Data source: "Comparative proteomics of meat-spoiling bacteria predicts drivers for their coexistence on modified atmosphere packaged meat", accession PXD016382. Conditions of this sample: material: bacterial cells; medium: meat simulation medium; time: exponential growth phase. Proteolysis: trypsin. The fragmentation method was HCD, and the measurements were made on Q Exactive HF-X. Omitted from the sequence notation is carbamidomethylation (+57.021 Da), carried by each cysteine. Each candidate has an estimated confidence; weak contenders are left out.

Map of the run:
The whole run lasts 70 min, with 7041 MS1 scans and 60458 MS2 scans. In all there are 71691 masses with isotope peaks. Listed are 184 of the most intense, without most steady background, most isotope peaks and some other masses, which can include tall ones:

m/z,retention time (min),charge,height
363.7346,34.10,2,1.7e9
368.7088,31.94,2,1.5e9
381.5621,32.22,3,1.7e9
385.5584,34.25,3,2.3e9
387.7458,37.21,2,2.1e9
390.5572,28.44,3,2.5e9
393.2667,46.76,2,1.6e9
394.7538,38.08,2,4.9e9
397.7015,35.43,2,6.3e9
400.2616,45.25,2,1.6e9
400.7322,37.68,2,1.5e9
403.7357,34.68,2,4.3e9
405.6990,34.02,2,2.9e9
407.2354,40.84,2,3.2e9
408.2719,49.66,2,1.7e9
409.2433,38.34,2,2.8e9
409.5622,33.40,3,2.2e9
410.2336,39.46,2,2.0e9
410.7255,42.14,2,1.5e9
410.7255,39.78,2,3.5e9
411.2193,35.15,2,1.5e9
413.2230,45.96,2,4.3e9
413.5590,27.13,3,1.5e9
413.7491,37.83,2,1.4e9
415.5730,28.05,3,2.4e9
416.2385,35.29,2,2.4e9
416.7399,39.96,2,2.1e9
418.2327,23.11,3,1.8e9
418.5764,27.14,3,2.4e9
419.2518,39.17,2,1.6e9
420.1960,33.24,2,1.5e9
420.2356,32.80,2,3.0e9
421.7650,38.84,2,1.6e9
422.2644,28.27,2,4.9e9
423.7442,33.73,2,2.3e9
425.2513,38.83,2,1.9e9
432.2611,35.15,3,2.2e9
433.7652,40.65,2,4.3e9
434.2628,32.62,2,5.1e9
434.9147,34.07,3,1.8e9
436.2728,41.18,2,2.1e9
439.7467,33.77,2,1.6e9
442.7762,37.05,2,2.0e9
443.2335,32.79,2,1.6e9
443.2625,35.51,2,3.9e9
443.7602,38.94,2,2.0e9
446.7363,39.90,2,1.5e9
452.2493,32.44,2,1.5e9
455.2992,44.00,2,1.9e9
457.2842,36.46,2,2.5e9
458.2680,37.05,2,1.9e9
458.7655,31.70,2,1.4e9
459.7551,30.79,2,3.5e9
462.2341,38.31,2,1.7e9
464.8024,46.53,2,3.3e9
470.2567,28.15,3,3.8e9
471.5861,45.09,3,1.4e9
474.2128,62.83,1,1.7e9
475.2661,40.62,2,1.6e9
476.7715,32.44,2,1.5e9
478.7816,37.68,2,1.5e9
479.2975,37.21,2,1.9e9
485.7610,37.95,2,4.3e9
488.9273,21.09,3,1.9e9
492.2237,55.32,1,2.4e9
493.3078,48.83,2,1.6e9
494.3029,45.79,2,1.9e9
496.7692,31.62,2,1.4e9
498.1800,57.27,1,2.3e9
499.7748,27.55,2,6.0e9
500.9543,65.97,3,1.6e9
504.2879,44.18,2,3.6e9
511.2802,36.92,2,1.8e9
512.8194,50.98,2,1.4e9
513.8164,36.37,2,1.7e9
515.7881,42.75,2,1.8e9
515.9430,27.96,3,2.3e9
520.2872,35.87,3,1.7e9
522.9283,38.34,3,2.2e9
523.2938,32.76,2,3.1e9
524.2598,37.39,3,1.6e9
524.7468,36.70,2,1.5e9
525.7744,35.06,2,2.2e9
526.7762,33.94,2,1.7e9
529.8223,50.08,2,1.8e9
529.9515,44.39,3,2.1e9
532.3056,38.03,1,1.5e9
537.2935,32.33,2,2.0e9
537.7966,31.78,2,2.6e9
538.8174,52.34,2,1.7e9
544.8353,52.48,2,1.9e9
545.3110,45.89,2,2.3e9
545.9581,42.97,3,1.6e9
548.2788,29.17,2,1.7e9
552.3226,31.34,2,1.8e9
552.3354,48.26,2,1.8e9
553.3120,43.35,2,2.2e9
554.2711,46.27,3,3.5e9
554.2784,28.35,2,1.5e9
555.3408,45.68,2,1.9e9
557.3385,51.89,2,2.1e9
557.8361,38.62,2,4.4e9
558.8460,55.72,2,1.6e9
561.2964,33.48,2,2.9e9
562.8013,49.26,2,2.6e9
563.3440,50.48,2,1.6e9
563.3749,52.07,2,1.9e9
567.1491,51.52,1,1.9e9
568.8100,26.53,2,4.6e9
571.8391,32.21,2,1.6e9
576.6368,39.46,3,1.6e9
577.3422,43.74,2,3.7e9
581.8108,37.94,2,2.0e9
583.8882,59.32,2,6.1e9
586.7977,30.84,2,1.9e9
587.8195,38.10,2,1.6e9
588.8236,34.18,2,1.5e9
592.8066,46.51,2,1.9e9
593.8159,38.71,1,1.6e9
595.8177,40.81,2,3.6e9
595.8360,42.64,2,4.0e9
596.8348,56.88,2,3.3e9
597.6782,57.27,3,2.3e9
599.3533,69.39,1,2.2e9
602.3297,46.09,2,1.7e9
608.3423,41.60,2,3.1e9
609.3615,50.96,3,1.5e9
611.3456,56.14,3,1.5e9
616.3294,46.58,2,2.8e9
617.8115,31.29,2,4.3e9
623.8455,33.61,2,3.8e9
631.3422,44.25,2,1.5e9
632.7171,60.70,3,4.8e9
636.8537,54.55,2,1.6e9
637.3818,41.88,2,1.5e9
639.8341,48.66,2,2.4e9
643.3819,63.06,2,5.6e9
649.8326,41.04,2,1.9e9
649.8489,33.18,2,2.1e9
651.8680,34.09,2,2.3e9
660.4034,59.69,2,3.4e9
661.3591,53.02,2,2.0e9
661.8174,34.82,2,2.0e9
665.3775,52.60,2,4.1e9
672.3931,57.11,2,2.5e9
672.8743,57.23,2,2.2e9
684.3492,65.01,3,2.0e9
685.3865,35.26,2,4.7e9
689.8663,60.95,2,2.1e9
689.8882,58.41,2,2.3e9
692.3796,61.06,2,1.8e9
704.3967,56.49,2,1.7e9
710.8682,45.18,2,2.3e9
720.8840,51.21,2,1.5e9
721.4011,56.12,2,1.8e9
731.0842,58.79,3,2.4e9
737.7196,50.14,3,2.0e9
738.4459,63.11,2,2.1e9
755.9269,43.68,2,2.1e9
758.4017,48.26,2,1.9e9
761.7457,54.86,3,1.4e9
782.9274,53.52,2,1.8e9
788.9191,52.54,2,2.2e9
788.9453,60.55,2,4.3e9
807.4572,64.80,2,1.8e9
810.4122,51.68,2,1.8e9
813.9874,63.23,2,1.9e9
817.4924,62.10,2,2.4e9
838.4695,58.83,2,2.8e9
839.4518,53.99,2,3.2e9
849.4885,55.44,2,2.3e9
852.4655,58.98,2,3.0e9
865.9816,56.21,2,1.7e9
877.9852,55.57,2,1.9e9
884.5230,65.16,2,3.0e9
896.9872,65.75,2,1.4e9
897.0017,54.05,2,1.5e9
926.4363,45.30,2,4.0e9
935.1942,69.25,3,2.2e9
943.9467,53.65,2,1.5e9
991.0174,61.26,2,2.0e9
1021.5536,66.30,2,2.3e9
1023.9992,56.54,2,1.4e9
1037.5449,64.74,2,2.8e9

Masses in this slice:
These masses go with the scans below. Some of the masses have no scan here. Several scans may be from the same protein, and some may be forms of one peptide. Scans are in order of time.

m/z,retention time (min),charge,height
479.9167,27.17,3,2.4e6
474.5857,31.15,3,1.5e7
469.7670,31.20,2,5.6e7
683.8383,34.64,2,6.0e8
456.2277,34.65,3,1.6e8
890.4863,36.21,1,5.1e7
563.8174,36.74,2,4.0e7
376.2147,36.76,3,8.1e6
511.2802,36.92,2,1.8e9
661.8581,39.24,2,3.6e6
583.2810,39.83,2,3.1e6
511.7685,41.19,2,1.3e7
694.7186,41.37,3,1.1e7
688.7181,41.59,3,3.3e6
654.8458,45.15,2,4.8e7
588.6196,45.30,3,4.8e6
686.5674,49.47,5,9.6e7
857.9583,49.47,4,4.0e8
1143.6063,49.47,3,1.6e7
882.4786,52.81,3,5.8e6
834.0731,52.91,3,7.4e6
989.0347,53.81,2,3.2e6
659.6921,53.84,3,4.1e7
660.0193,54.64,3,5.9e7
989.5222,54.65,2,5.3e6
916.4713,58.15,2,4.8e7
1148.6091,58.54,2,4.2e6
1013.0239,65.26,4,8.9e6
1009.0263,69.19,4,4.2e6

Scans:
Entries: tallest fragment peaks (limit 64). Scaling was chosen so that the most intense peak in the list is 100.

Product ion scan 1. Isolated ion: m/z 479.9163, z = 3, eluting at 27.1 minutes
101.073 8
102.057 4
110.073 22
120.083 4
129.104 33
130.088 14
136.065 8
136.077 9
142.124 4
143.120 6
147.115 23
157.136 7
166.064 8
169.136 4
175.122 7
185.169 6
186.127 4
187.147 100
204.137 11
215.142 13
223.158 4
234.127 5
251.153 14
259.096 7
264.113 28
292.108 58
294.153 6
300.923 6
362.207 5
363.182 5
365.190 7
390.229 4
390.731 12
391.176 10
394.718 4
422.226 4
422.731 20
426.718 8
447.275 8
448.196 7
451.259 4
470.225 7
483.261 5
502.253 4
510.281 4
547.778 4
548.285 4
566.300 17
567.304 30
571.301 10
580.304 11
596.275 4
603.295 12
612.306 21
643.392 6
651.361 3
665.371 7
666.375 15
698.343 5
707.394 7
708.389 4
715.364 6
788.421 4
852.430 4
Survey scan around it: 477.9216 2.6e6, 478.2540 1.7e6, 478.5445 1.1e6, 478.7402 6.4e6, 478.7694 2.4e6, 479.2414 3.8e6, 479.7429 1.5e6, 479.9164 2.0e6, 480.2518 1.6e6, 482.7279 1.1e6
Best match: TIEEIHNVHAM[Oxidation]K (prob. 99%)
Source protein: NAD(P)-dependent oxidoreductase (CNY62_07880, A0A1D2LES7)
Ions assigned: 102.057 (imm(E)), 110.073 (imm(H)), 129.104 (y1-H2O+), 130.088 (y1-NH3+), 147.115 (y1+), 187.147 (a2+), 215.142 (b2+), 294.153 (y2+), 365.190 (y3+), 394.718 (y7-CH4SO++), 426.718 (y7++), 451.259 (y8-CH4SO++), 483.261 (y8++), 502.253 (y4+), 547.778 (y9++), 548.285 (y9++ isotope), 580.304 (y10-CH4SO++), 603.295 (y10-H2O++), 612.306 (y10++), 698.343 (y6-NH3+), 715.364 (y6+), 852.430 (y7+)

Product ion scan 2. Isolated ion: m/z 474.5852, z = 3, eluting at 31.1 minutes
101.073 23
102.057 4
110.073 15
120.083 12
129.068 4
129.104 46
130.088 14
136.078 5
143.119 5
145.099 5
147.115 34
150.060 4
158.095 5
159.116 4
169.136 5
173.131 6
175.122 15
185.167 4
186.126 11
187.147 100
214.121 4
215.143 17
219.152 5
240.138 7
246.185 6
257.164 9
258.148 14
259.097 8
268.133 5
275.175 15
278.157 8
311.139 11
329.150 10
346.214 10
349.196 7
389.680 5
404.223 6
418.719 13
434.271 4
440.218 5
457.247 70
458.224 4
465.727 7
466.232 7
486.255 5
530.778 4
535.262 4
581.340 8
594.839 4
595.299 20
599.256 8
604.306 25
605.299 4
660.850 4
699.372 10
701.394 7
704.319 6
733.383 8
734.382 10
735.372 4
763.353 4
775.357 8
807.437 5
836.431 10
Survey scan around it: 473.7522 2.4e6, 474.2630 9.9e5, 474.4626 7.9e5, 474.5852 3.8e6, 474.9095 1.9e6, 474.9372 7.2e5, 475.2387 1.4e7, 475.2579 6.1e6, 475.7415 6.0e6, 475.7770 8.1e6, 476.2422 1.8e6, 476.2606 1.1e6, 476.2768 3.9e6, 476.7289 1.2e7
Against scan 1, the neutral mass is about 15.99 Da lighter. Shared peaks include that scan's b2+ and y1+. Moved by the same mass: scan 1's y2+ to 278.157, y3+ to 349.196, y4+ to 486.255, y6+ to 699.372, y7+ to 836.431.
Best match: TIEEIHNVHAMK (prob. 99%)
Source protein: NAD(P)-dependent oxidoreductase (CNY62_07880, A0A1D2LES7)
Ions assigned: 102.057 (imm(E)), 110.073 (imm(H)), 129.104 (y1-H2O+), 130.088 (y1-NH3+), 147.115 (y1+), 187.147 (a2+), 215.143 (b2+), 278.157 (y2+), 349.196 (y3+), 418.719 (y7++), 486.255 (y4+), 530.778 (y9-H2O++), 595.299 (y10-H2O++), 604.306 (y10++), 660.850 (y11++), 699.372 (y6+), 836.431 (y7+)

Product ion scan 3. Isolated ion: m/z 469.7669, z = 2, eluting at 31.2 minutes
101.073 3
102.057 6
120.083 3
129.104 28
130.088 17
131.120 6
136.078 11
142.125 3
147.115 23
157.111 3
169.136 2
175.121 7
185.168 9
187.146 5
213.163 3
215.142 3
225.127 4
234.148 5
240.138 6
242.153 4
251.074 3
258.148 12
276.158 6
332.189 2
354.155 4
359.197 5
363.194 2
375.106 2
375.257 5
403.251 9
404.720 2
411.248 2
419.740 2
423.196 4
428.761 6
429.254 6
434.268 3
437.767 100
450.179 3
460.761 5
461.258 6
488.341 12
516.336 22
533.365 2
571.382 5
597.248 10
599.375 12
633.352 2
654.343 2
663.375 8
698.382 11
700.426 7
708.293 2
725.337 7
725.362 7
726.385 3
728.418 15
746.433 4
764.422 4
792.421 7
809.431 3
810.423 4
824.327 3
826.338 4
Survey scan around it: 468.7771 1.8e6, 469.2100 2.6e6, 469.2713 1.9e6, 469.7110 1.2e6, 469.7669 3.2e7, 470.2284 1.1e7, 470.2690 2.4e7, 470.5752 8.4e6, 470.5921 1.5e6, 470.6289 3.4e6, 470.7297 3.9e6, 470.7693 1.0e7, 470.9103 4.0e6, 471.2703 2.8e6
Best match: RFVIM[Oxidation]EK (prob. 99%)
Source protein: Elongation factor Ts (tsf, A0A1D2K631)
Ions assigned: 102.057 (imm(E)), 120.083 (imm(F)), 129.104 (y1-H2O+), 130.088 (y1-NH3+), 147.115 (y1+), 258.148 (y2-H2O+), 276.158 (y2+), 332.189 (b5++), 359.197 (y3-CH4SO+), 375.257 (a3+), 403.251 (b3+), 423.196 (y3+), 437.767 (p-CH4SO++), 460.761 (p-H2O++), 461.258 (p-NH3++), 488.341 (a4+), 516.336 (b4+), 599.375 (b5-CH4SO+), 663.375 (b5+), 728.418 (b6-CH4SO+), 764.422 (a6+), 792.421 (b6+)

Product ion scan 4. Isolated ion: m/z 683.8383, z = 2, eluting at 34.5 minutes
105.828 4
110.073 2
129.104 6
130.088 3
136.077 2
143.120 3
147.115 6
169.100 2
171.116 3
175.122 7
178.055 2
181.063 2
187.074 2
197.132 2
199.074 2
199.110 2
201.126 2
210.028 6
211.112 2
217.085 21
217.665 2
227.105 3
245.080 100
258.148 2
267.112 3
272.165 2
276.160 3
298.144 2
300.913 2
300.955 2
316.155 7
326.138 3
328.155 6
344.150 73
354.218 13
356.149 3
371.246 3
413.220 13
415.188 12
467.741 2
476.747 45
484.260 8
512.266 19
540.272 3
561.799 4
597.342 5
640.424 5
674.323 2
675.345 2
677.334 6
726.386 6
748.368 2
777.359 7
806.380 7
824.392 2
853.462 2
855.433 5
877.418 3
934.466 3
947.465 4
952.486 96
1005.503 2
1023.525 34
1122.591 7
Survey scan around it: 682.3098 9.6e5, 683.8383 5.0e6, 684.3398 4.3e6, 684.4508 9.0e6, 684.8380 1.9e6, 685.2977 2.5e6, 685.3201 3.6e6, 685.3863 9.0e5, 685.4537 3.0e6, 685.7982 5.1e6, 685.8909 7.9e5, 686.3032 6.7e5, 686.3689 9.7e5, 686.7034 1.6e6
Best match: DEVAPEELAHEK (prob. 99%)
Source protein: Elongation factor Ts (tsf, A0A1D2K631)
Ions assigned: 110.073 (imm(H)), 129.104 (y1-H2O+), 130.088 (y1-NH3+), 143.120 (internal VA-CO), 147.115 (y1+), 169.100 (internal AP), 171.116 (internal VA), 199.110 (internal PE-CO), 217.085 (a2+), 227.105 (internal PE), 245.080 (b2+), 258.148 (y2-H2O+), 267.112 (internal HE), 276.160 (y2+), 298.144 (internal APE), 316.155 (a3+), 326.138 (b3-H2O+), 344.150 (b3+), 356.149 (internal PEE), 413.220 (y3+), 415.188 (b4+), 467.741 (y8-H2O++), 476.747 (y8++), 484.260 (y4+), 512.266 (y9++), 540.272 (internal PEELA), 561.799 (y10++), 597.342 (y5+), 677.334 (internal PEELAH), 726.386 (y6+), 855.433 (y7+), 952.486 (y8+), 1023.525 (y9+), 1122.591 (y10+)

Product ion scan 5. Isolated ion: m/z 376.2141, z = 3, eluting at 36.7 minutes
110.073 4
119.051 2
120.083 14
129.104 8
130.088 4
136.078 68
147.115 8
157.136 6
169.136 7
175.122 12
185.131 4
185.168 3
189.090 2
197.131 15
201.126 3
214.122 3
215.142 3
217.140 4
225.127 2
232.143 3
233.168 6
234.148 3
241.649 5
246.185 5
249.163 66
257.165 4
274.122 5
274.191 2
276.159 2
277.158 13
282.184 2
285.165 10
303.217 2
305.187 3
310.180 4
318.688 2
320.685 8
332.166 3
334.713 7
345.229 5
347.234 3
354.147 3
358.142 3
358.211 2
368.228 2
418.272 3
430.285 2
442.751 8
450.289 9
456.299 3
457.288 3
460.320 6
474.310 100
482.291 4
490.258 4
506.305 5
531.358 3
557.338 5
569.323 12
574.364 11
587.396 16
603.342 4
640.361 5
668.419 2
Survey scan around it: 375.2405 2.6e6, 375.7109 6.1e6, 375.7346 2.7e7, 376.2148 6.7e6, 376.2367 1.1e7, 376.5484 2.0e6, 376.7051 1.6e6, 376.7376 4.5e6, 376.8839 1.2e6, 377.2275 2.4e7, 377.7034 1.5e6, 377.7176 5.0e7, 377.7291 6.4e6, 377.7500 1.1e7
Best match: ELSEHLLASK (prob. 90%)
Source protein: Elongation factor Ts (tsf, A0A1D2K631)
Ions assigned: 110.073 (imm(H)), 129.104 (y1-H2O+), 130.088 (y1-NH3+), 147.115 (y1+), 201.126 (y4-NH3++), 215.142 (a2+), 225.127 (b2-H2O+), 234.148 (y2+), 305.187 (y3+), 334.713 (y6++), 418.272 (y4+), 442.751 (y8++), 531.358 (y5+), 668.419 (y6+)

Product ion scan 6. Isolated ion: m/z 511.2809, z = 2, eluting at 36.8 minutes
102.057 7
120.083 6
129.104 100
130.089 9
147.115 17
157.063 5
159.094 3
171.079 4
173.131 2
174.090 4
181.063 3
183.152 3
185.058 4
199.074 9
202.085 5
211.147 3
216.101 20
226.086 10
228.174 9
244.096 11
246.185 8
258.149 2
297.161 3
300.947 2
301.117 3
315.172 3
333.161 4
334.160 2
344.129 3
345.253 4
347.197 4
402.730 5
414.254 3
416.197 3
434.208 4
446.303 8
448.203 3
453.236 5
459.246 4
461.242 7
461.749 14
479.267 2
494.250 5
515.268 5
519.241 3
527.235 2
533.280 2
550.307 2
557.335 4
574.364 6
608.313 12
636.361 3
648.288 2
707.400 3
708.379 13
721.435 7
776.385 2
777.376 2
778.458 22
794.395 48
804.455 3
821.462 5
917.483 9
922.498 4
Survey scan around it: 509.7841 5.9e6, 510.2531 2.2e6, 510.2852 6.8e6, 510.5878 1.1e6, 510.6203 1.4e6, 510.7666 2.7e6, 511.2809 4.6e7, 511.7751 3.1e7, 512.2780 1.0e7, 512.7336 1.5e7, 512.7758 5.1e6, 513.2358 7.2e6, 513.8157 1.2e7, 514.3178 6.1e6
Best match: NEGFQTVVK (prob. 90%); alternatively VKWFNAEK (prob. 5%)
Source protein: Elongation factor Ts (tsf, A0A1D2K631)
Ions assigned (best match): 102.057 (imm(E)), 120.083 (imm(F)), 129.104 (y1-H2O+), 130.089 (y1-NH3+), 147.115 (y1+), 216.101 (a2+), 226.086 (b2-H2O+), 228.174 (y2-H2O+), 244.096 (b2+), 246.185 (y2+), 301.117 (b3+), 333.161 (internal GFQ), 345.253 (y3+), 434.208 (internal GFQT), 446.303 (y4+), 557.335 (y5-NH3+), 574.364 (y5+), 721.435 (y6+), 778.458 (y7+)
Apparently also in the isolation window: NSLGTAFNAK (2+), giving 202.085 (b2+), 315.172 (b3+), 479.267 (y4+), 550.307 (y5+), 708.379 (y7+), 821.462 (y8+)

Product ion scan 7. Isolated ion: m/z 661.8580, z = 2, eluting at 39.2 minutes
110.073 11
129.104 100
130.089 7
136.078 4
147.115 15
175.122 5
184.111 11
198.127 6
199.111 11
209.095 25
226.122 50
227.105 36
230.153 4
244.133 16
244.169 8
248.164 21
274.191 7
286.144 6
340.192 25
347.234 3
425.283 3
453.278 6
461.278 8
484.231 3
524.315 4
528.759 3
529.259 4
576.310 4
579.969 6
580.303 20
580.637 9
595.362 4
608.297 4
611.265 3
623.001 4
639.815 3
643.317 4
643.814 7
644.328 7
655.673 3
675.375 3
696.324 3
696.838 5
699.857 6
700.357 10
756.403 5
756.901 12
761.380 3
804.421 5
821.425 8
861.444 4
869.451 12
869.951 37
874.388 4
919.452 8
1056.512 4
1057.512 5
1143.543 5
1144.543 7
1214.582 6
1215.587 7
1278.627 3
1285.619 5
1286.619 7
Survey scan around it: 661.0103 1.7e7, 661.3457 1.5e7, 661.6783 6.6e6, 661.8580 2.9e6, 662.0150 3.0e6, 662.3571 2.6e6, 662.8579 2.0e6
Best match: unassigned

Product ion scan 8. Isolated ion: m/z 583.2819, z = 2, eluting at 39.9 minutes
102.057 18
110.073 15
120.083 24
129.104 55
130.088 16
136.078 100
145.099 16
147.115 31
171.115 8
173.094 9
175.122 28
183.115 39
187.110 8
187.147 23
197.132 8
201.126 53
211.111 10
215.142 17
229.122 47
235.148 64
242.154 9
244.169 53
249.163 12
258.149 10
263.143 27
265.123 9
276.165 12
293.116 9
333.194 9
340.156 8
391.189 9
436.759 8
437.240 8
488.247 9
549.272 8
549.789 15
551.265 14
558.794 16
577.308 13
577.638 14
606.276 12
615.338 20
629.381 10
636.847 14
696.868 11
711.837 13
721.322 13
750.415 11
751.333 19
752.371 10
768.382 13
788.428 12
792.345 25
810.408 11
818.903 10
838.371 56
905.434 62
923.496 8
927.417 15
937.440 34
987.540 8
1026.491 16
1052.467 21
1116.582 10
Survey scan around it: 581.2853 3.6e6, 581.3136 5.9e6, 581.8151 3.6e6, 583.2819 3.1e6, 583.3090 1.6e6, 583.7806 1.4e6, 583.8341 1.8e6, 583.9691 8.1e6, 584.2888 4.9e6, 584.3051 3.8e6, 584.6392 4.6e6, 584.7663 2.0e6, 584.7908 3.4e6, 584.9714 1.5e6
Best match: LDVSSDESWK (prob. 99%)
Source protein: NAD(P)-dependent oxidoreductase (CNY62_07880, A0A1D2LES7)
Ions assigned: 102.057 (imm(E)), 129.104 (y1-H2O+), 130.088 (y1-NH3+), 147.115 (y1+), 201.126 (a2+), 211.111 (b2-H2O+), 229.122 (b2+), 333.194 (y2+), 549.272 (y4+), 751.333 (y6+), 838.371 (y7+), 937.440 (y8+), 1052.467 (y9+)

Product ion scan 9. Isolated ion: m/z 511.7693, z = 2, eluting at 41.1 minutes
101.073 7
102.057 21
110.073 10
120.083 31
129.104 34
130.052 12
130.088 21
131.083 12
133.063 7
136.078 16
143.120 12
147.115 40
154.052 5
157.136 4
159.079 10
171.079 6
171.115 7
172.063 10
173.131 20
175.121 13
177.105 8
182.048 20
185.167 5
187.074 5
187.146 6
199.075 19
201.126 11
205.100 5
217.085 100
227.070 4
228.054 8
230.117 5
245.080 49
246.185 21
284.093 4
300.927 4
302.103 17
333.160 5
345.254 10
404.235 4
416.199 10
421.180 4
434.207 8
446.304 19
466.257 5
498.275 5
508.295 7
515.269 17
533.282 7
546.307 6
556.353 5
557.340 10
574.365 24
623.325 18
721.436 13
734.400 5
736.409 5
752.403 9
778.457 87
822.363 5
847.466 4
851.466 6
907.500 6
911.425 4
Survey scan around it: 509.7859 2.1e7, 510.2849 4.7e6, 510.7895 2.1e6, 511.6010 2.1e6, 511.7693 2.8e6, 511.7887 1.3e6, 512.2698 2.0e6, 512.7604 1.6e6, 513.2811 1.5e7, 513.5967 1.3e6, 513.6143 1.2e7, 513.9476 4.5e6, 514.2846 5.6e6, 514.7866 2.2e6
Relative to scan 6, the neutral mass is about 0.98 Da heavier. Recurring here: scan 6's y1+, y2+, y3+, y4+, y5+, y6+ and y7+. Moved by the same mass: scan 6's b2+ to 245.080, b3+ to 302.103.
Best match: N[Deamidated]EGFQTVVK (prob. 98%)
Source protein: Elongation factor Ts (tsf, A0A1D2K631)
Ions assigned: 101.073 (imm(Q)), 102.057 (imm(E)), 120.083 (imm(F)), 129.104 (y1-H2O+), 130.088 (y1-NH3+), 147.115 (y1+), 159.079 (internal EG-CO), 173.131 (internal TV-CO), 177.105 (internal GF-CO), 187.074 (internal EG), 201.126 (internal TV), 205.100 (internal GF), 217.085 (a2+), 227.070 (b2-H2O+), 228.054 (b2-NH3+), 230.117 (internal QT), 245.080 (b2+), 246.185 (y2+), 284.093 (b3-H2O+), 302.103 (b3+), 333.160 (internal GFQ), 345.254 (y3+), 434.207 (internal GFQT), 446.304 (y4+), 556.353 (y5-H2O+), 557.340 (y5-NH3+), 574.365 (y5+), 721.436 (y6+), 778.457 (y7+), 907.500 (y8+)

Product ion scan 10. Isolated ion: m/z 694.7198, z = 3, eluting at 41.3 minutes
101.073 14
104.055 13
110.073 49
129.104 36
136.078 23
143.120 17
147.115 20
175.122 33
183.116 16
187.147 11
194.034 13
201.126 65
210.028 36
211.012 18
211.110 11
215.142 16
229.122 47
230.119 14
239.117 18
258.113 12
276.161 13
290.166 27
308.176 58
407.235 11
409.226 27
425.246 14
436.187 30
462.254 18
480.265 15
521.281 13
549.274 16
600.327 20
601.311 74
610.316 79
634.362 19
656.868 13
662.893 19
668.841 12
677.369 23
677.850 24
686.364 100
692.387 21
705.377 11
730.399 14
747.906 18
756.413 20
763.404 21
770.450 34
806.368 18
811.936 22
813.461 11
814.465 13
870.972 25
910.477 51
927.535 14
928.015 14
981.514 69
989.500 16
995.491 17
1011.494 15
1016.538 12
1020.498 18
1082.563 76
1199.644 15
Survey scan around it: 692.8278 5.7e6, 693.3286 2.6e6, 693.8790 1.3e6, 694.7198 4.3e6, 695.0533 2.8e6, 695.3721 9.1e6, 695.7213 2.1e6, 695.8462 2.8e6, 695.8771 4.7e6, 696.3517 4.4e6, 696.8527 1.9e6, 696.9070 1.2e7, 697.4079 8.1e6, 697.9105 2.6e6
Best match: EVLTQQALN[Deamidated]EGKPANIVEK (prob. 95%)
Source protein: Elongation factor Ts (tsf, A0A1D2K631)
Ions assigned: 101.073 (imm(Q)), 129.104 (y1-H2O+), 147.115 (y1+), 201.126 (a2+), 211.110 (b2-H2O+), 229.122 (b2+), 276.161 (y2+), 425.246 (b4-H2O+), 600.327 (y11++), 656.868 (y12++), 692.387 (y13++), 705.377 (b13++), 747.906 (y14-NH3++), 756.413 (y14++), 770.450 (y7+), 811.936 (y15-NH3++), 870.972 (y16++), 1199.644 (y11+)

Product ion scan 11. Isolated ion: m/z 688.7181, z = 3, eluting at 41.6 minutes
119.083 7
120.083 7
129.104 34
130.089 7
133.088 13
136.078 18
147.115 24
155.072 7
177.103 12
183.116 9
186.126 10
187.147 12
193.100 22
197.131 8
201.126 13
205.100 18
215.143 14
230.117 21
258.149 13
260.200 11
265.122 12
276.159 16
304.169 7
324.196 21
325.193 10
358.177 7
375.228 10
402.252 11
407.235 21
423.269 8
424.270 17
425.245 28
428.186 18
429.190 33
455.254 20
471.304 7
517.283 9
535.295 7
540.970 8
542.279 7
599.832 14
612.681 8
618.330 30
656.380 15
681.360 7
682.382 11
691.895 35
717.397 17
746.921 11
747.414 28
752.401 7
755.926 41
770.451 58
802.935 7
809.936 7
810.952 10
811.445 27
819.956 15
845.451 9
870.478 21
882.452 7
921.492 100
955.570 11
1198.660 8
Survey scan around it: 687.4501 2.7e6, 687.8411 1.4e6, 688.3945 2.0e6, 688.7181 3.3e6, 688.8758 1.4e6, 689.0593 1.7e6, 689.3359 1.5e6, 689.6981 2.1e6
Best match: no reliable match

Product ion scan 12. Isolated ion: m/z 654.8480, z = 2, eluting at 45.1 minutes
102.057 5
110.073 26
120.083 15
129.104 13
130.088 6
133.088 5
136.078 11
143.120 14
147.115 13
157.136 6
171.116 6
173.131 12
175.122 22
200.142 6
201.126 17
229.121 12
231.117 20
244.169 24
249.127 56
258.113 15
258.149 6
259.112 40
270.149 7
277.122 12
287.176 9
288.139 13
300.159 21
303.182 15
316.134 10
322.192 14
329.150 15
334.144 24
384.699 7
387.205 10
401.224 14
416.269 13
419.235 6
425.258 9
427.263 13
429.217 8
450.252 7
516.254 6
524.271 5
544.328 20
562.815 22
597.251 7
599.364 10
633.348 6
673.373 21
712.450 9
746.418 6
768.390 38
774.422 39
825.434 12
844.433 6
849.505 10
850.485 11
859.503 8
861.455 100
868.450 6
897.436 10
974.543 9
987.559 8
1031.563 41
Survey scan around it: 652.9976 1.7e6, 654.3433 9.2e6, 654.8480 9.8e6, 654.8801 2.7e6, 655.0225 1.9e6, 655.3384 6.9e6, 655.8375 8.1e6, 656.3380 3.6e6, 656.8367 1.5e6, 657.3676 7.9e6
Best match: EFGLSTEQLQR selected as M+1 (prob. 90%)
Source protein: Lipid II isoglutaminyl synthase (glutamine-hydrolyzing) subunit MurT (murT, A0A1D2LSK5)
Ions assigned: 102.057 (a1+), 120.083 (imm(F)), 143.120 (internal GL-CO), 171.116 (internal GL), 173.131 (internal LS-CO), 175.122 (y1+), 201.126 (internal LS), 249.127 (a2+), 258.113 (internal EQ), 258.149 (internal GLS), 259.112 (b2-H2O+), 277.122 (b2+), 303.182 (y2+), 316.134 (b3-H2O+), 334.144 (b3+), 416.269 (y3+), 429.217 (b4-H2O+), 516.254 (b5-H2O+), 544.328 (y4+), 673.373 (y5+), 774.422 (y6+), 844.433 (y7-NH3+), 861.455 (y7+), 974.543 (y8+), 1031.563 (y9+)

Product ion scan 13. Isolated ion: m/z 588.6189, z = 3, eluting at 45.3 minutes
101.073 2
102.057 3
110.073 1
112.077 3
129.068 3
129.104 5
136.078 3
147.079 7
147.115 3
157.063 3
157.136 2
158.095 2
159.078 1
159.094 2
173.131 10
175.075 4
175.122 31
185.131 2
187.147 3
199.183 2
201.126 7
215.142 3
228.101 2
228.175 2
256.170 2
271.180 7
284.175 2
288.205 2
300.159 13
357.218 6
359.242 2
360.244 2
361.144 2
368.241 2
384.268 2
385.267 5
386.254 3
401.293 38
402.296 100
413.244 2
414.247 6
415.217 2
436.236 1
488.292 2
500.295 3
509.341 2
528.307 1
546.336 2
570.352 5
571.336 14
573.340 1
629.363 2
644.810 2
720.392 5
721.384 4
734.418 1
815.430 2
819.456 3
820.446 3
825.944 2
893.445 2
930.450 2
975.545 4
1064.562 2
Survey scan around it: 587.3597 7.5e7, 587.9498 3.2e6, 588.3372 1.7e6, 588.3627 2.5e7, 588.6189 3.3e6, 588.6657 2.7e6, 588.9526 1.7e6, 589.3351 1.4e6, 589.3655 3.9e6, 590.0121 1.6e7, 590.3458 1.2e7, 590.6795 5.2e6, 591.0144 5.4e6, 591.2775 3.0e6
Best match: SSADITEQDWTLMHK selected as M+2 (prob. 90%)
Source protein: NAD(P)-dependent oxidoreductase (CNY62_07880, A0A1D2LES7)
Ions assigned: 101.073 (imm(Q)), 102.057 (imm(E)), 110.073 (imm(H)), 129.104 (y1-H2O+), 147.079 (a2+), 147.115 (y1+), 157.063 (b2-H2O+), 159.094 (imm(W)), 175.075 (b2+), 228.101 (b3-H2O+), 284.175 (y2+), 361.144 (b4+), 415.217 (y3+), 528.307 (y4+), 644.810 (y10++), 815.430 (y6+)

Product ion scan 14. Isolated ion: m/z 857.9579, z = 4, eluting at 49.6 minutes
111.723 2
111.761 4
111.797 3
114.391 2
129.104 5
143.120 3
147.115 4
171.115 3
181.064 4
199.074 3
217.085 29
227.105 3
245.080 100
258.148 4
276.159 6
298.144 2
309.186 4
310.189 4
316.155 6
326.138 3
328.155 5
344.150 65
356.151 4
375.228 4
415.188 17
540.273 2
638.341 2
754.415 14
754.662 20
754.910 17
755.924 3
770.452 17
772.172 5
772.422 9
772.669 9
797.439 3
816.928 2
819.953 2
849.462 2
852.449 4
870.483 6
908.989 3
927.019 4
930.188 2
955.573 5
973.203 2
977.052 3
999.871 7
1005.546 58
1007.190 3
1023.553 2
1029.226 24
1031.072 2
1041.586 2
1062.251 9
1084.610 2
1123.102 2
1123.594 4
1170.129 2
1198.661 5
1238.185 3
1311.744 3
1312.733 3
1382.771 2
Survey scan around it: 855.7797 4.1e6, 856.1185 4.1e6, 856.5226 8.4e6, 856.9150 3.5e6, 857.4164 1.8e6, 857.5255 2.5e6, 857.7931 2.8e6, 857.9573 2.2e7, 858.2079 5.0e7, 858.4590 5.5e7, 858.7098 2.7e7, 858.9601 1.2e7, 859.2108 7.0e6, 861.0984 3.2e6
Relative to scan 4, this peptide measures about 2062.14 Da heavier. Recurring here: scan 4's b2+, b3+, b4+, y1+ and y2+.
Best match: DEVAPEELAHEKEVLTQQALNEGKPANIVEK (prob. 99%)
Source protein: Elongation factor Ts (tsf, A0A1D2K631)
Ions assigned: 129.104 (y1-H2O+), 143.120 (internal VA-CO), 147.115 (y1+), 171.115 (internal VA), 217.085 (a2+), 227.105 (internal PE), 245.080 (b2+), 258.148 (y2-H2O+), 276.159 (y2+), 298.144 (internal APE), 316.155 (a3+), 326.138 (b3-H2O+), 344.150 (b3+), 356.151 (internal PEE), 375.228 (y3+), 415.188 (b4+), 540.273 (internal PEELA), 755.924 (y14++), 770.452 (y7+), 772.172 (y28++++), 772.422 (y28++++ isotope), 772.669 (y28++++ 2nd isotope), 819.953 (y15++), 849.462 (y23+++), 870.483 (y16++), 927.019 (y17++), 930.188 (y25+++), 955.573 (y9+), 973.203 (y26+++), 1005.546 (y27+++), 1029.226 (y28+++), 1062.251 (y29+++), 1084.610 (y10+), 1198.661 (y11+), 1238.185 (y22++), 1311.744 (y12+), 1382.771 (y13+)

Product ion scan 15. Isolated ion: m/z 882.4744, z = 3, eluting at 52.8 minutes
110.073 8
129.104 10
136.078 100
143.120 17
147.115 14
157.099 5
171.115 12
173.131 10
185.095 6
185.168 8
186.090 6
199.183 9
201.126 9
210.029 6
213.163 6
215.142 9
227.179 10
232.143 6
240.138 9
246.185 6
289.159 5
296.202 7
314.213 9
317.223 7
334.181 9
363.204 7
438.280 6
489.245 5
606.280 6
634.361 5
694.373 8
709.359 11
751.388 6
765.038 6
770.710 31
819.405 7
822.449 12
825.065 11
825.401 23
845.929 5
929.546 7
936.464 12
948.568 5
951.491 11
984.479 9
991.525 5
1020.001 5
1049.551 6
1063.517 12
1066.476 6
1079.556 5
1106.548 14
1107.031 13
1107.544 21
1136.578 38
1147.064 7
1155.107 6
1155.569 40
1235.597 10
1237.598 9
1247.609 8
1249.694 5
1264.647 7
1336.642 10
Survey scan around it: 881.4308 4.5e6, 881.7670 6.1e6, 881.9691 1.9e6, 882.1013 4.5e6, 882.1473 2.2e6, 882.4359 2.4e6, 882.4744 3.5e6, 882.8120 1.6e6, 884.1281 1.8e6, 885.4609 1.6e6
Best match: EKPQIVVATVDSLQGQEINDYAVK selected as M+1 (prob. 80%); alternatively EKPQIVVATVDSLQ[Deamidated]GQEINDYAVK (prob. 10%)
Source protein: TPM domain-containing protein (BTBSAS_190034, A0A1D2K643)
Ions assigned (best match): 129.104 (y1-H2O+), 136.078 (imm(Y)), 147.115 (y1+), 240.138 (b2-H2O+), 246.185 (y2+), 289.159 (y5-H2O++), 317.223 (y3+), 334.181 (internal YAV), 438.280 (internal PQIV), 634.361 (b12++), 709.359 (y6+), 822.449 (y7+), 948.568 (b9-H2O+), 951.491 (y8+), 1079.556 (y9+), 1136.578 (y10+), 1247.609 (y11-NH3+), 1249.694 (b12-H2O+), 1264.647 (y11+)

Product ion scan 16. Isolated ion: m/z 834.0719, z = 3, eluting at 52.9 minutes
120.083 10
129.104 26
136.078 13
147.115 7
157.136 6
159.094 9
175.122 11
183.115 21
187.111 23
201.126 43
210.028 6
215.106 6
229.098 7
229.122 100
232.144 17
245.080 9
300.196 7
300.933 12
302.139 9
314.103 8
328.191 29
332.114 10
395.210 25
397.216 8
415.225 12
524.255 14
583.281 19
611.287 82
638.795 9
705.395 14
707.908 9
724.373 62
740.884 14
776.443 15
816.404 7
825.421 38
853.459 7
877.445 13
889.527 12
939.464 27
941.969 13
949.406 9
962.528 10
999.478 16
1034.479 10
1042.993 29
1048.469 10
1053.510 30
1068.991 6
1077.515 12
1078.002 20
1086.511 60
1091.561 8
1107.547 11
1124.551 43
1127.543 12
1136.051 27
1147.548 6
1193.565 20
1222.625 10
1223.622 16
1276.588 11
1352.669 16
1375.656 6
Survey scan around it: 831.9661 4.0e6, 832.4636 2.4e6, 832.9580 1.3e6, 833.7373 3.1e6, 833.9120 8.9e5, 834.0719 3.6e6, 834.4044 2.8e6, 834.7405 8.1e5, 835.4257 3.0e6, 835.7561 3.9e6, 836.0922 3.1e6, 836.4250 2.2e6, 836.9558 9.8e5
Best match: LDVSSDESWKEVANNTLSEYGR selected as M+1 (prob. 99%)
Source protein: NAD(P)-dependent oxidoreductase (CNY62_07880, A0A1D2LES7)
Ions assigned: 136.078 (imm(Y)), 159.094 (imm(W)), 175.122 (y1+), 187.111 (internal VS), 201.126 (a2+), 215.106 (internal DV), 229.098 (internal NN), 229.122 (b2+), 232.144 (y2+), 245.080 (internal DE), 300.196 (a3+), 302.139 (internal DVS), 314.103 (internal SDE-H2O), 328.191 (b3+), 332.114 (internal SDE), 395.210 (y3+), 397.216 (b4-H2O+), 415.225 (b4+), 524.255 (y4+), 611.287 (y5+), 638.795 (b11++), 724.373 (y6+), 740.884 (y13++), 825.421 (y7+), 877.445 (y15++), 939.464 (y8+), 941.969 (y16++), 999.478 (y17++), 1034.479 (y18-NH3++), 1042.993 (y18++), 1053.510 (y9+), 1077.515 (y19-H2O++), 1078.002 (y19-NH3++), 1086.511 (y19++), 1124.551 (y10+), 1127.543 (y20-NH3++), 1136.051 (y20++), 1147.548 (b10+), 1193.565 (y21++), 1223.622 (y11+), 1276.588 (b11+), 1352.669 (y12+), 1375.656 (b12+)

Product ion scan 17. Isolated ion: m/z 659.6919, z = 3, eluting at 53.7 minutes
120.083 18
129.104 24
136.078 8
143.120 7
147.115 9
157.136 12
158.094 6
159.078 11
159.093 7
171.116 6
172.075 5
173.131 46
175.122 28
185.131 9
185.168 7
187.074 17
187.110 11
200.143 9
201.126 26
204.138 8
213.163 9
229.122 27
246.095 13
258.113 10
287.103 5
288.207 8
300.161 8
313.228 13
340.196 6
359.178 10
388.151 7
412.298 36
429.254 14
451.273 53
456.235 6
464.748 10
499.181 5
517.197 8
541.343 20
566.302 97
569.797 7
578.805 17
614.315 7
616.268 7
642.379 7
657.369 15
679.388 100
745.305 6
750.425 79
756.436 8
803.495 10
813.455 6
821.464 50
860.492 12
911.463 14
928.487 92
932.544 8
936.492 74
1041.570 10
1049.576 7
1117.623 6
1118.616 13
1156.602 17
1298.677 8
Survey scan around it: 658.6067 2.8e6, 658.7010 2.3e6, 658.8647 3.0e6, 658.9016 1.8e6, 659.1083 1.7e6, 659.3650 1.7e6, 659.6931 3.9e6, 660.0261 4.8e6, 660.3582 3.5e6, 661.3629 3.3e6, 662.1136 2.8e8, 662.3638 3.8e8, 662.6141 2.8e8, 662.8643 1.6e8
Best match: KALVETNGDIDAAIDYLR (prob. 99%)
Source protein: Elongation factor Ts (tsf, A0A1D2K631)
Ions assigned: 136.078 (imm(Y)), 157.136 (internal AL-CO), 158.094 (y1-NH3+), 159.078 (internal DA-CO), 172.075 (internal NG), 175.122 (y1+), 185.131 (internal AL), 185.168 (internal LV-CO), 187.074 (internal DA), 200.143 (b2+), 201.126 (internal VE-CO), 213.163 (internal LV), 229.122 (internal VE), 258.113 (internal DAA), 287.103 (internal NGD), 288.207 (y2+), 300.161 (internal IDA), 313.228 (b3+), 340.196 (y5++), 388.151 (internal TNGD), 412.298 (b4+), 451.273 (y3+), 456.235 (b9-NH3++), 464.748 (b9++), 541.343 (b5+), 566.302 (y4+), 569.797 (b11-H2O++), 578.805 (b11++), 679.388 (y5+), 750.425 (y6+), 756.436 (b7+), 813.455 (b8+), 821.464 (y7+), 911.463 (b9-NH3+), 928.487 (b9+), 936.492 (y8+), 1041.570 (b10+), 1049.576 (y9+), 1156.602 (b11+), 1298.677 (b13+)

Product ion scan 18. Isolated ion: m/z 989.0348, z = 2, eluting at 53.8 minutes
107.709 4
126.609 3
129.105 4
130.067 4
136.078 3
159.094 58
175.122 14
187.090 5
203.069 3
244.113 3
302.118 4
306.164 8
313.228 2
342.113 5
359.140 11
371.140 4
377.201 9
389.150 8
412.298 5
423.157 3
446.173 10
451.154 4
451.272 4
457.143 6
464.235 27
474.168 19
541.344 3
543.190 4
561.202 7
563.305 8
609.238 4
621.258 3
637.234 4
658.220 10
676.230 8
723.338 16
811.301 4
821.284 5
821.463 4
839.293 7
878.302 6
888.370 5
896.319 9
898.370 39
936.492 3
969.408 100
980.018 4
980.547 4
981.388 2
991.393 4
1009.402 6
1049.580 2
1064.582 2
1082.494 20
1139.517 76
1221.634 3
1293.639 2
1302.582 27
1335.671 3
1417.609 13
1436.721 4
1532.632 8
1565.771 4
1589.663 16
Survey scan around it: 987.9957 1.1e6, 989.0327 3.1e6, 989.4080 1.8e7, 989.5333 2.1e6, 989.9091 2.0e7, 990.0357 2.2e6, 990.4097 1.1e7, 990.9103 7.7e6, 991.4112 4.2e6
The same neutral mass as scan 17, at another charge and at about the same time. The peaks in common include scan 17's b3+, b4+, b5+, y1+, y3+, y7+, y8+ and y9+.
Best match: KALVETNGDIDAAIDYLR (prob. 90%)
Source protein: Elongation factor Ts (tsf, A0A1D2K631)
Ions assigned: 136.078 (imm(Y)), 175.122 (y1+), 313.228 (b3+), 412.298 (b4+), 451.272 (y3+), 541.344 (b5+), 821.463 (y7+), 936.492 (y8+), 980.018 (p-H2O++), 1049.580 (y9+), 1221.634 (y11+), 1335.671 (y12+), 1436.721 (y13+), 1565.771 (y14+)

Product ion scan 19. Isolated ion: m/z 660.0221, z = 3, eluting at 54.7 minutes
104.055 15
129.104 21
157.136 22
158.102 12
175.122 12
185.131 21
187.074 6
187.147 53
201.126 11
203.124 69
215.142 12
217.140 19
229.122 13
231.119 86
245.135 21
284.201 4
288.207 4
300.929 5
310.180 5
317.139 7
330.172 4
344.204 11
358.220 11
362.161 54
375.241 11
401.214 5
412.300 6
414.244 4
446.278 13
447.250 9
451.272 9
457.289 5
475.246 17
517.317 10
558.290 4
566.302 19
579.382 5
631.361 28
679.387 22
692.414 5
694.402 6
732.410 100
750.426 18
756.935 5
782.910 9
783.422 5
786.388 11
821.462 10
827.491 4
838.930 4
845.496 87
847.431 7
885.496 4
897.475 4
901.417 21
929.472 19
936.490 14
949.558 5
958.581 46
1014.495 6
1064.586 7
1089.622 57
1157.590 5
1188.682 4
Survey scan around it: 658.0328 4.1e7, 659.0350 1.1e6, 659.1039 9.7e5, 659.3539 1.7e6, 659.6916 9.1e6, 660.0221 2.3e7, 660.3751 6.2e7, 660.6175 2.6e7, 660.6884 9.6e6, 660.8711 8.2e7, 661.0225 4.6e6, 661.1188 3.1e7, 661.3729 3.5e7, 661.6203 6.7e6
Compared with scan 18, this peptide measures about 0.99 Da heavier. Shared peaks include that scan's b4+, y1+, y3+, y7+ and y8+.
Best match: KALVETN[Deamidated]GDIDAAIDYLR (prob. 90%)
Source protein: Elongation factor Ts (tsf, A0A1D2K631)
Ions assigned: 175.122 (y1+), 284.201 (internal ALV), 288.207 (y2+), 330.172 (internal VET), 412.300 (b4+), 451.272 (y3+), 566.302 (y4+), 679.387 (y5+), 732.410 (y6-H2O+), 750.426 (y6+), 821.462 (y7+), 929.472 (b9+), 936.490 (y8+), 1157.590 (b11+)

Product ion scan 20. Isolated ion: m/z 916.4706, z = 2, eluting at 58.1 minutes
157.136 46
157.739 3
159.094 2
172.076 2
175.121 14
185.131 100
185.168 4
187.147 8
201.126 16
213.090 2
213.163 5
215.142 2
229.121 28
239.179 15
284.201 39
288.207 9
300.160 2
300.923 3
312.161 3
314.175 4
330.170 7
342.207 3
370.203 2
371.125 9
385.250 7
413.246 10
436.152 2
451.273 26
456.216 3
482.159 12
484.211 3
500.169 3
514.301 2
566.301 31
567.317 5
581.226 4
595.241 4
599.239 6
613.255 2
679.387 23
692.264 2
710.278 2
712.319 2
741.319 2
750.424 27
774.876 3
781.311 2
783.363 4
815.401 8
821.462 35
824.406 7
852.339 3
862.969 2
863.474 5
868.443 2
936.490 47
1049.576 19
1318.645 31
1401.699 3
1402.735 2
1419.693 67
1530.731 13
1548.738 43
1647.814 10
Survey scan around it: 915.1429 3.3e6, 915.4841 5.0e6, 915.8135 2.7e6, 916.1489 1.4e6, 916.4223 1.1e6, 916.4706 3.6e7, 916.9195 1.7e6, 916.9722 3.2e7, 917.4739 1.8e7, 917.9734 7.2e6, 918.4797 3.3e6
Against scan 17, this peptide measures about 145.13 Da lighter. Shared peaks include that scan's y2+, y3+, y4+, y5+, y6+, y7+, y8+ and y9+. Shifted by that mass: that scan's b9+ to 783.363 (b8+ here).
Best match: ALVETN[Ammonia-loss]GDIDAAIDYLR (prob. 70%)
Source protein: Elongation factor Ts (tsf, A0A1D2K631), if the peptide is right
Ions assigned: 157.136 (a2+), 175.121 (y1+), 185.131 (b2+), 185.168 (internal LV-CO), 201.126 (internal VE-CO), 213.163 (internal LV), 229.121 (internal VE), 284.201 (b3+), 288.207 (y2+), 300.160 (internal IDA), 312.161 (internal VET-H2O), 330.170 (internal VET), 342.207 (internal LVE), 371.125 (internal TN[Ammonia-loss]GD), 385.250 (a4+), 413.246 (b4+), 451.273 (y3+), 566.301 (y4+), 679.387 (y5+), 750.424 (y6+), 774.876 (y14++), 783.363 (b8+), 815.401 (y15-H2O++), 821.462 (y7+), 824.406 (y15++), 936.490 (y8+), 1049.576 (y9+), 1318.645 (y12+), 1419.693 (y13+), 1530.731 (y14-H2O+), 1548.738 (y14+), 1647.814 (y15+)

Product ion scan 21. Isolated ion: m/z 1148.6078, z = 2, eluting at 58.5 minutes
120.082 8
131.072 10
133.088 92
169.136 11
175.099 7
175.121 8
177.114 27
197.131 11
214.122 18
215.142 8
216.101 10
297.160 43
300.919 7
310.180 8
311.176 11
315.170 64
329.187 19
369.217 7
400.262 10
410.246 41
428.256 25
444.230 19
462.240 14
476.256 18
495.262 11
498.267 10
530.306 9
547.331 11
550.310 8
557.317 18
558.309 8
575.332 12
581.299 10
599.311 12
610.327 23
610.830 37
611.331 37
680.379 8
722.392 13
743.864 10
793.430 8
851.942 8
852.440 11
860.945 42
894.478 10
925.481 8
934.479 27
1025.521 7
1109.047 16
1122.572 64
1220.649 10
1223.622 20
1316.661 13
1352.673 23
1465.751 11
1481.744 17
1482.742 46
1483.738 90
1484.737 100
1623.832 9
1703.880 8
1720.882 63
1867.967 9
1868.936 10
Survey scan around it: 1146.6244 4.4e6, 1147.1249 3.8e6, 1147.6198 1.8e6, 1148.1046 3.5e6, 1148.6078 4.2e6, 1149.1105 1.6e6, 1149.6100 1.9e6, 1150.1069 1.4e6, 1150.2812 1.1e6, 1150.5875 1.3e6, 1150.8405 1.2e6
Best match: VNTIFPGTIETPMTANLGQYK selected as M+1 (prob. 99%)
Source protein: NAD(P)-dependent oxidoreductase (CNY62_07880, A0A1D2LES7)
Ions assigned: 120.082 (imm(F)), 197.131 (internal TI-H2O), 214.122 (b2+), 215.142 (internal TI), 216.101 (internal NT), 297.160 (b3-H2O+), 310.180 (y2+), 311.176 (internal NTI-H2O), 315.170 (b3+), 329.187 (internal NTI), 369.217 (internal PGTI), 400.262 (a4+), 410.246 (b4-H2O+), 428.256 (b4+), 462.240 (internal LGQY), 476.256 (internal NTIF), 495.262 (y4+), 547.331 (a5+), 557.317 (b5-H2O+), 575.332 (b5+), 599.311 (internal PGTIET), 722.392 (y6+), 793.430 (y7+), 851.942 (y16-H2O++), 852.440 (y16-H2O++ isotope), 860.945 (y16++), 894.478 (y8+), 925.481 (y17-H2O++), 934.479 (y17++), 1025.521 (y9+), 1122.572 (y10+), 1223.622 (y11+), 1352.673 (y12+), 1465.751 (y13+), 1623.832 (y15+), 1720.882 (y16+), 1867.967 (y17+)

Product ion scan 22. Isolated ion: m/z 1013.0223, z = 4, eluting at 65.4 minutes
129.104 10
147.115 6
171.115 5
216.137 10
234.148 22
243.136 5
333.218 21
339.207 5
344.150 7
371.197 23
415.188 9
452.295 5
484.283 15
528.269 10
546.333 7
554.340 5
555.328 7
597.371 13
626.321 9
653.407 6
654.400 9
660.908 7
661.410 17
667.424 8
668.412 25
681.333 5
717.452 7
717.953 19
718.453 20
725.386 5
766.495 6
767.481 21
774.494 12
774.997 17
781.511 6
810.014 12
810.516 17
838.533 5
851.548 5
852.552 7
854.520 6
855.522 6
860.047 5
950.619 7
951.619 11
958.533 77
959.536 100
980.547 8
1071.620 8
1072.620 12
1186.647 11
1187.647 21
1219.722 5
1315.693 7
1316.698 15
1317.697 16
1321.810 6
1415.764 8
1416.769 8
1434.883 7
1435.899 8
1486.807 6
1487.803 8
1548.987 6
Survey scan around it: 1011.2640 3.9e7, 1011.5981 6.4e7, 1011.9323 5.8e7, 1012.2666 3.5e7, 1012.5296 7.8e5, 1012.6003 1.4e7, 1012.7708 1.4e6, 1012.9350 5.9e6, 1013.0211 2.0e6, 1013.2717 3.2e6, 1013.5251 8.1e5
Best match: no reliable match

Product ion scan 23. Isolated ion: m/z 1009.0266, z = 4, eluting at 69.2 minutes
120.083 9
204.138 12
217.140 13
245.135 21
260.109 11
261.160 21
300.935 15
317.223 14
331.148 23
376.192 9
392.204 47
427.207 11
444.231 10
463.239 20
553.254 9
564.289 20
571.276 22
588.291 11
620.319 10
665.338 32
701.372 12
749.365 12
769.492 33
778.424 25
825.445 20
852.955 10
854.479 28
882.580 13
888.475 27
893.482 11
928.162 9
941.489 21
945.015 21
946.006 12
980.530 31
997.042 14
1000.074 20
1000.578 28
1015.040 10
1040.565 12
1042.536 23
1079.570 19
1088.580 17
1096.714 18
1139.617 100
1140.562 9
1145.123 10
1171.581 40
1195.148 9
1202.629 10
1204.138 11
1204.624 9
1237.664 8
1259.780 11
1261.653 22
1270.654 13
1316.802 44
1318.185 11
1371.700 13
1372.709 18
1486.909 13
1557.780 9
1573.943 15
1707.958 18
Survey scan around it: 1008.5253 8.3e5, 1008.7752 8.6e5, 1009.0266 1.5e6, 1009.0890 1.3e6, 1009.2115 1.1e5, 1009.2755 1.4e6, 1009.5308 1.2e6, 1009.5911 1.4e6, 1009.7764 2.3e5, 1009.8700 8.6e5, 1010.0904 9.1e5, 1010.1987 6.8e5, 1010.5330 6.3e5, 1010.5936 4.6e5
Best match: ELSEHLLASKPADLEAALASEINAGETVETYITTAMNK selected as M+2 (prob. 85%)
Source protein: Elongation factor Ts (tsf, A0A1D2K631)
Ions assigned: 261.160 (y2+), 392.204 (y3+), 463.239 (y4+), 564.289 (y5+), 665.338 (y6+), 778.424 (y7+), 825.445 (b24+++), 852.955 (b16++), 888.475 (b17++), 893.482 (b8+), 941.489 (y8+), 945.015 (b18++), 980.530 (b19++), 1015.040 (b20-H2O++), 1042.536 (y9+), 1079.570 (b21-H2O++), 1088.580 (b21++), 1145.123 (b22++), 1171.581 (y10+), 1237.664 (b24++), 1270.654 (y11+), 1371.700 (y12+), 1372.709 (b27-NH3++), 1557.780 (y14+)

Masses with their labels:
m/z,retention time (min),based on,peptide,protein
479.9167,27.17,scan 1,TIEEIHNVHAM[Oxidation]K,NAD(P)-dependent oxidoreductase (A0A1D2LES7)
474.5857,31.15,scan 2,TIEEIHNVHAMK,NAD(P)-dependent oxidoreductase (A0A1D2LES7)
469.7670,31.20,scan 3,RFVIM[Oxidation]EK,tsf
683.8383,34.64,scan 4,DEVAPEELAHEK,tsf
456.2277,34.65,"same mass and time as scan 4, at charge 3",DEVAPEELAHEK,tsf
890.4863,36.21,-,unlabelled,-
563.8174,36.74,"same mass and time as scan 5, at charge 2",ELSEHLLASK,tsf
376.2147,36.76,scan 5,ELSEHLLASK,tsf
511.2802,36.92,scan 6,NEGFQTVVK,tsf
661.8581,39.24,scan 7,unlabelled,-
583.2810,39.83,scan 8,LDVSSDESWK,NAD(P)-dependent oxidoreductase (A0A1D2LES7)
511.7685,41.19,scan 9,N[Deamidated]EGFQTVVK,tsf
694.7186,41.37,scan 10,EVLTQQALN[Deamidated]EGKPANIVEK,tsf
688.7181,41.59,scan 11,unlabelled,-
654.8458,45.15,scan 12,EFGLSTEQLQR selected as M+1,murT
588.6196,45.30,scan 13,SSADITEQDWTLMHK selected as M+2,NAD(P)-dependent oxidoreductase (A0A1D2LES7)
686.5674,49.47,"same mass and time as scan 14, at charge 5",DEVAPEELAHEKEVLTQQALNEGKPANIVEK,tsf
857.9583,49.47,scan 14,DEVAPEELAHEKEVLTQQALNEGKPANIVEK,tsf
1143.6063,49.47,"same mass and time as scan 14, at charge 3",DEVAPEELAHEKEVLTQQALNEGKPANIVEK,tsf
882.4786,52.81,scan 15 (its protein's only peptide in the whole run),EKPQIVVATVDSLQGQEINDYAVK selected as M+1 (uncertain),TPM domain-containing protein (A0A1D2K643) (rests on one peptide)
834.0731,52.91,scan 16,LDVSSDESWKEVANNTLSEYGR selected as M+1,NAD(P)-dependent oxidoreductase (A0A1D2LES7)
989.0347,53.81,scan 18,KALVETNGDIDAAIDYLR,tsf
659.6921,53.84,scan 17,KALVETNGDIDAAIDYLR,tsf
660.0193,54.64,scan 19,KALVETN[Deamidated]GDIDAAIDYLR,tsf
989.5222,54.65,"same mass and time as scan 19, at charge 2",KALVETN[Deamidated]GDIDAAIDYLR,tsf
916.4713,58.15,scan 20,ALVETN[Ammonia-loss]GDIDAAIDYLR (uncertain),"tsf, if the peptide is right"
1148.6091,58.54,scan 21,VNTIFPGTIETPMTANLGQYK selected as M+1,NAD(P)-dependent oxidoreductase (A0A1D2LES7)
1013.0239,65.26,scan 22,unlabelled,-
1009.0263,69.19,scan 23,ELSEHLLASKPADLEAALASEINAGETVETYITTAMNK selected as M+2,tsf

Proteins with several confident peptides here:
- Scans 1, 2, 8, 13, 16 and 21: 5 peptides of NAD(P)-dependent oxidoreductase (CNY62_07880, A0A1D2LES7). These scans cover residues 45-78, 93-107 and 174-194 of its 244 residues.
- Scans 3, 4, 5, 6, 9, 10, 14, 17, 18, 19 and 23: 8 peptides of Elongation factor Ts (tsf, A0A1D2K631). These scans cover residues 25-42, 86-132, 141-147 and 196-226 of its 294 residues. Scan 20 may belong here too.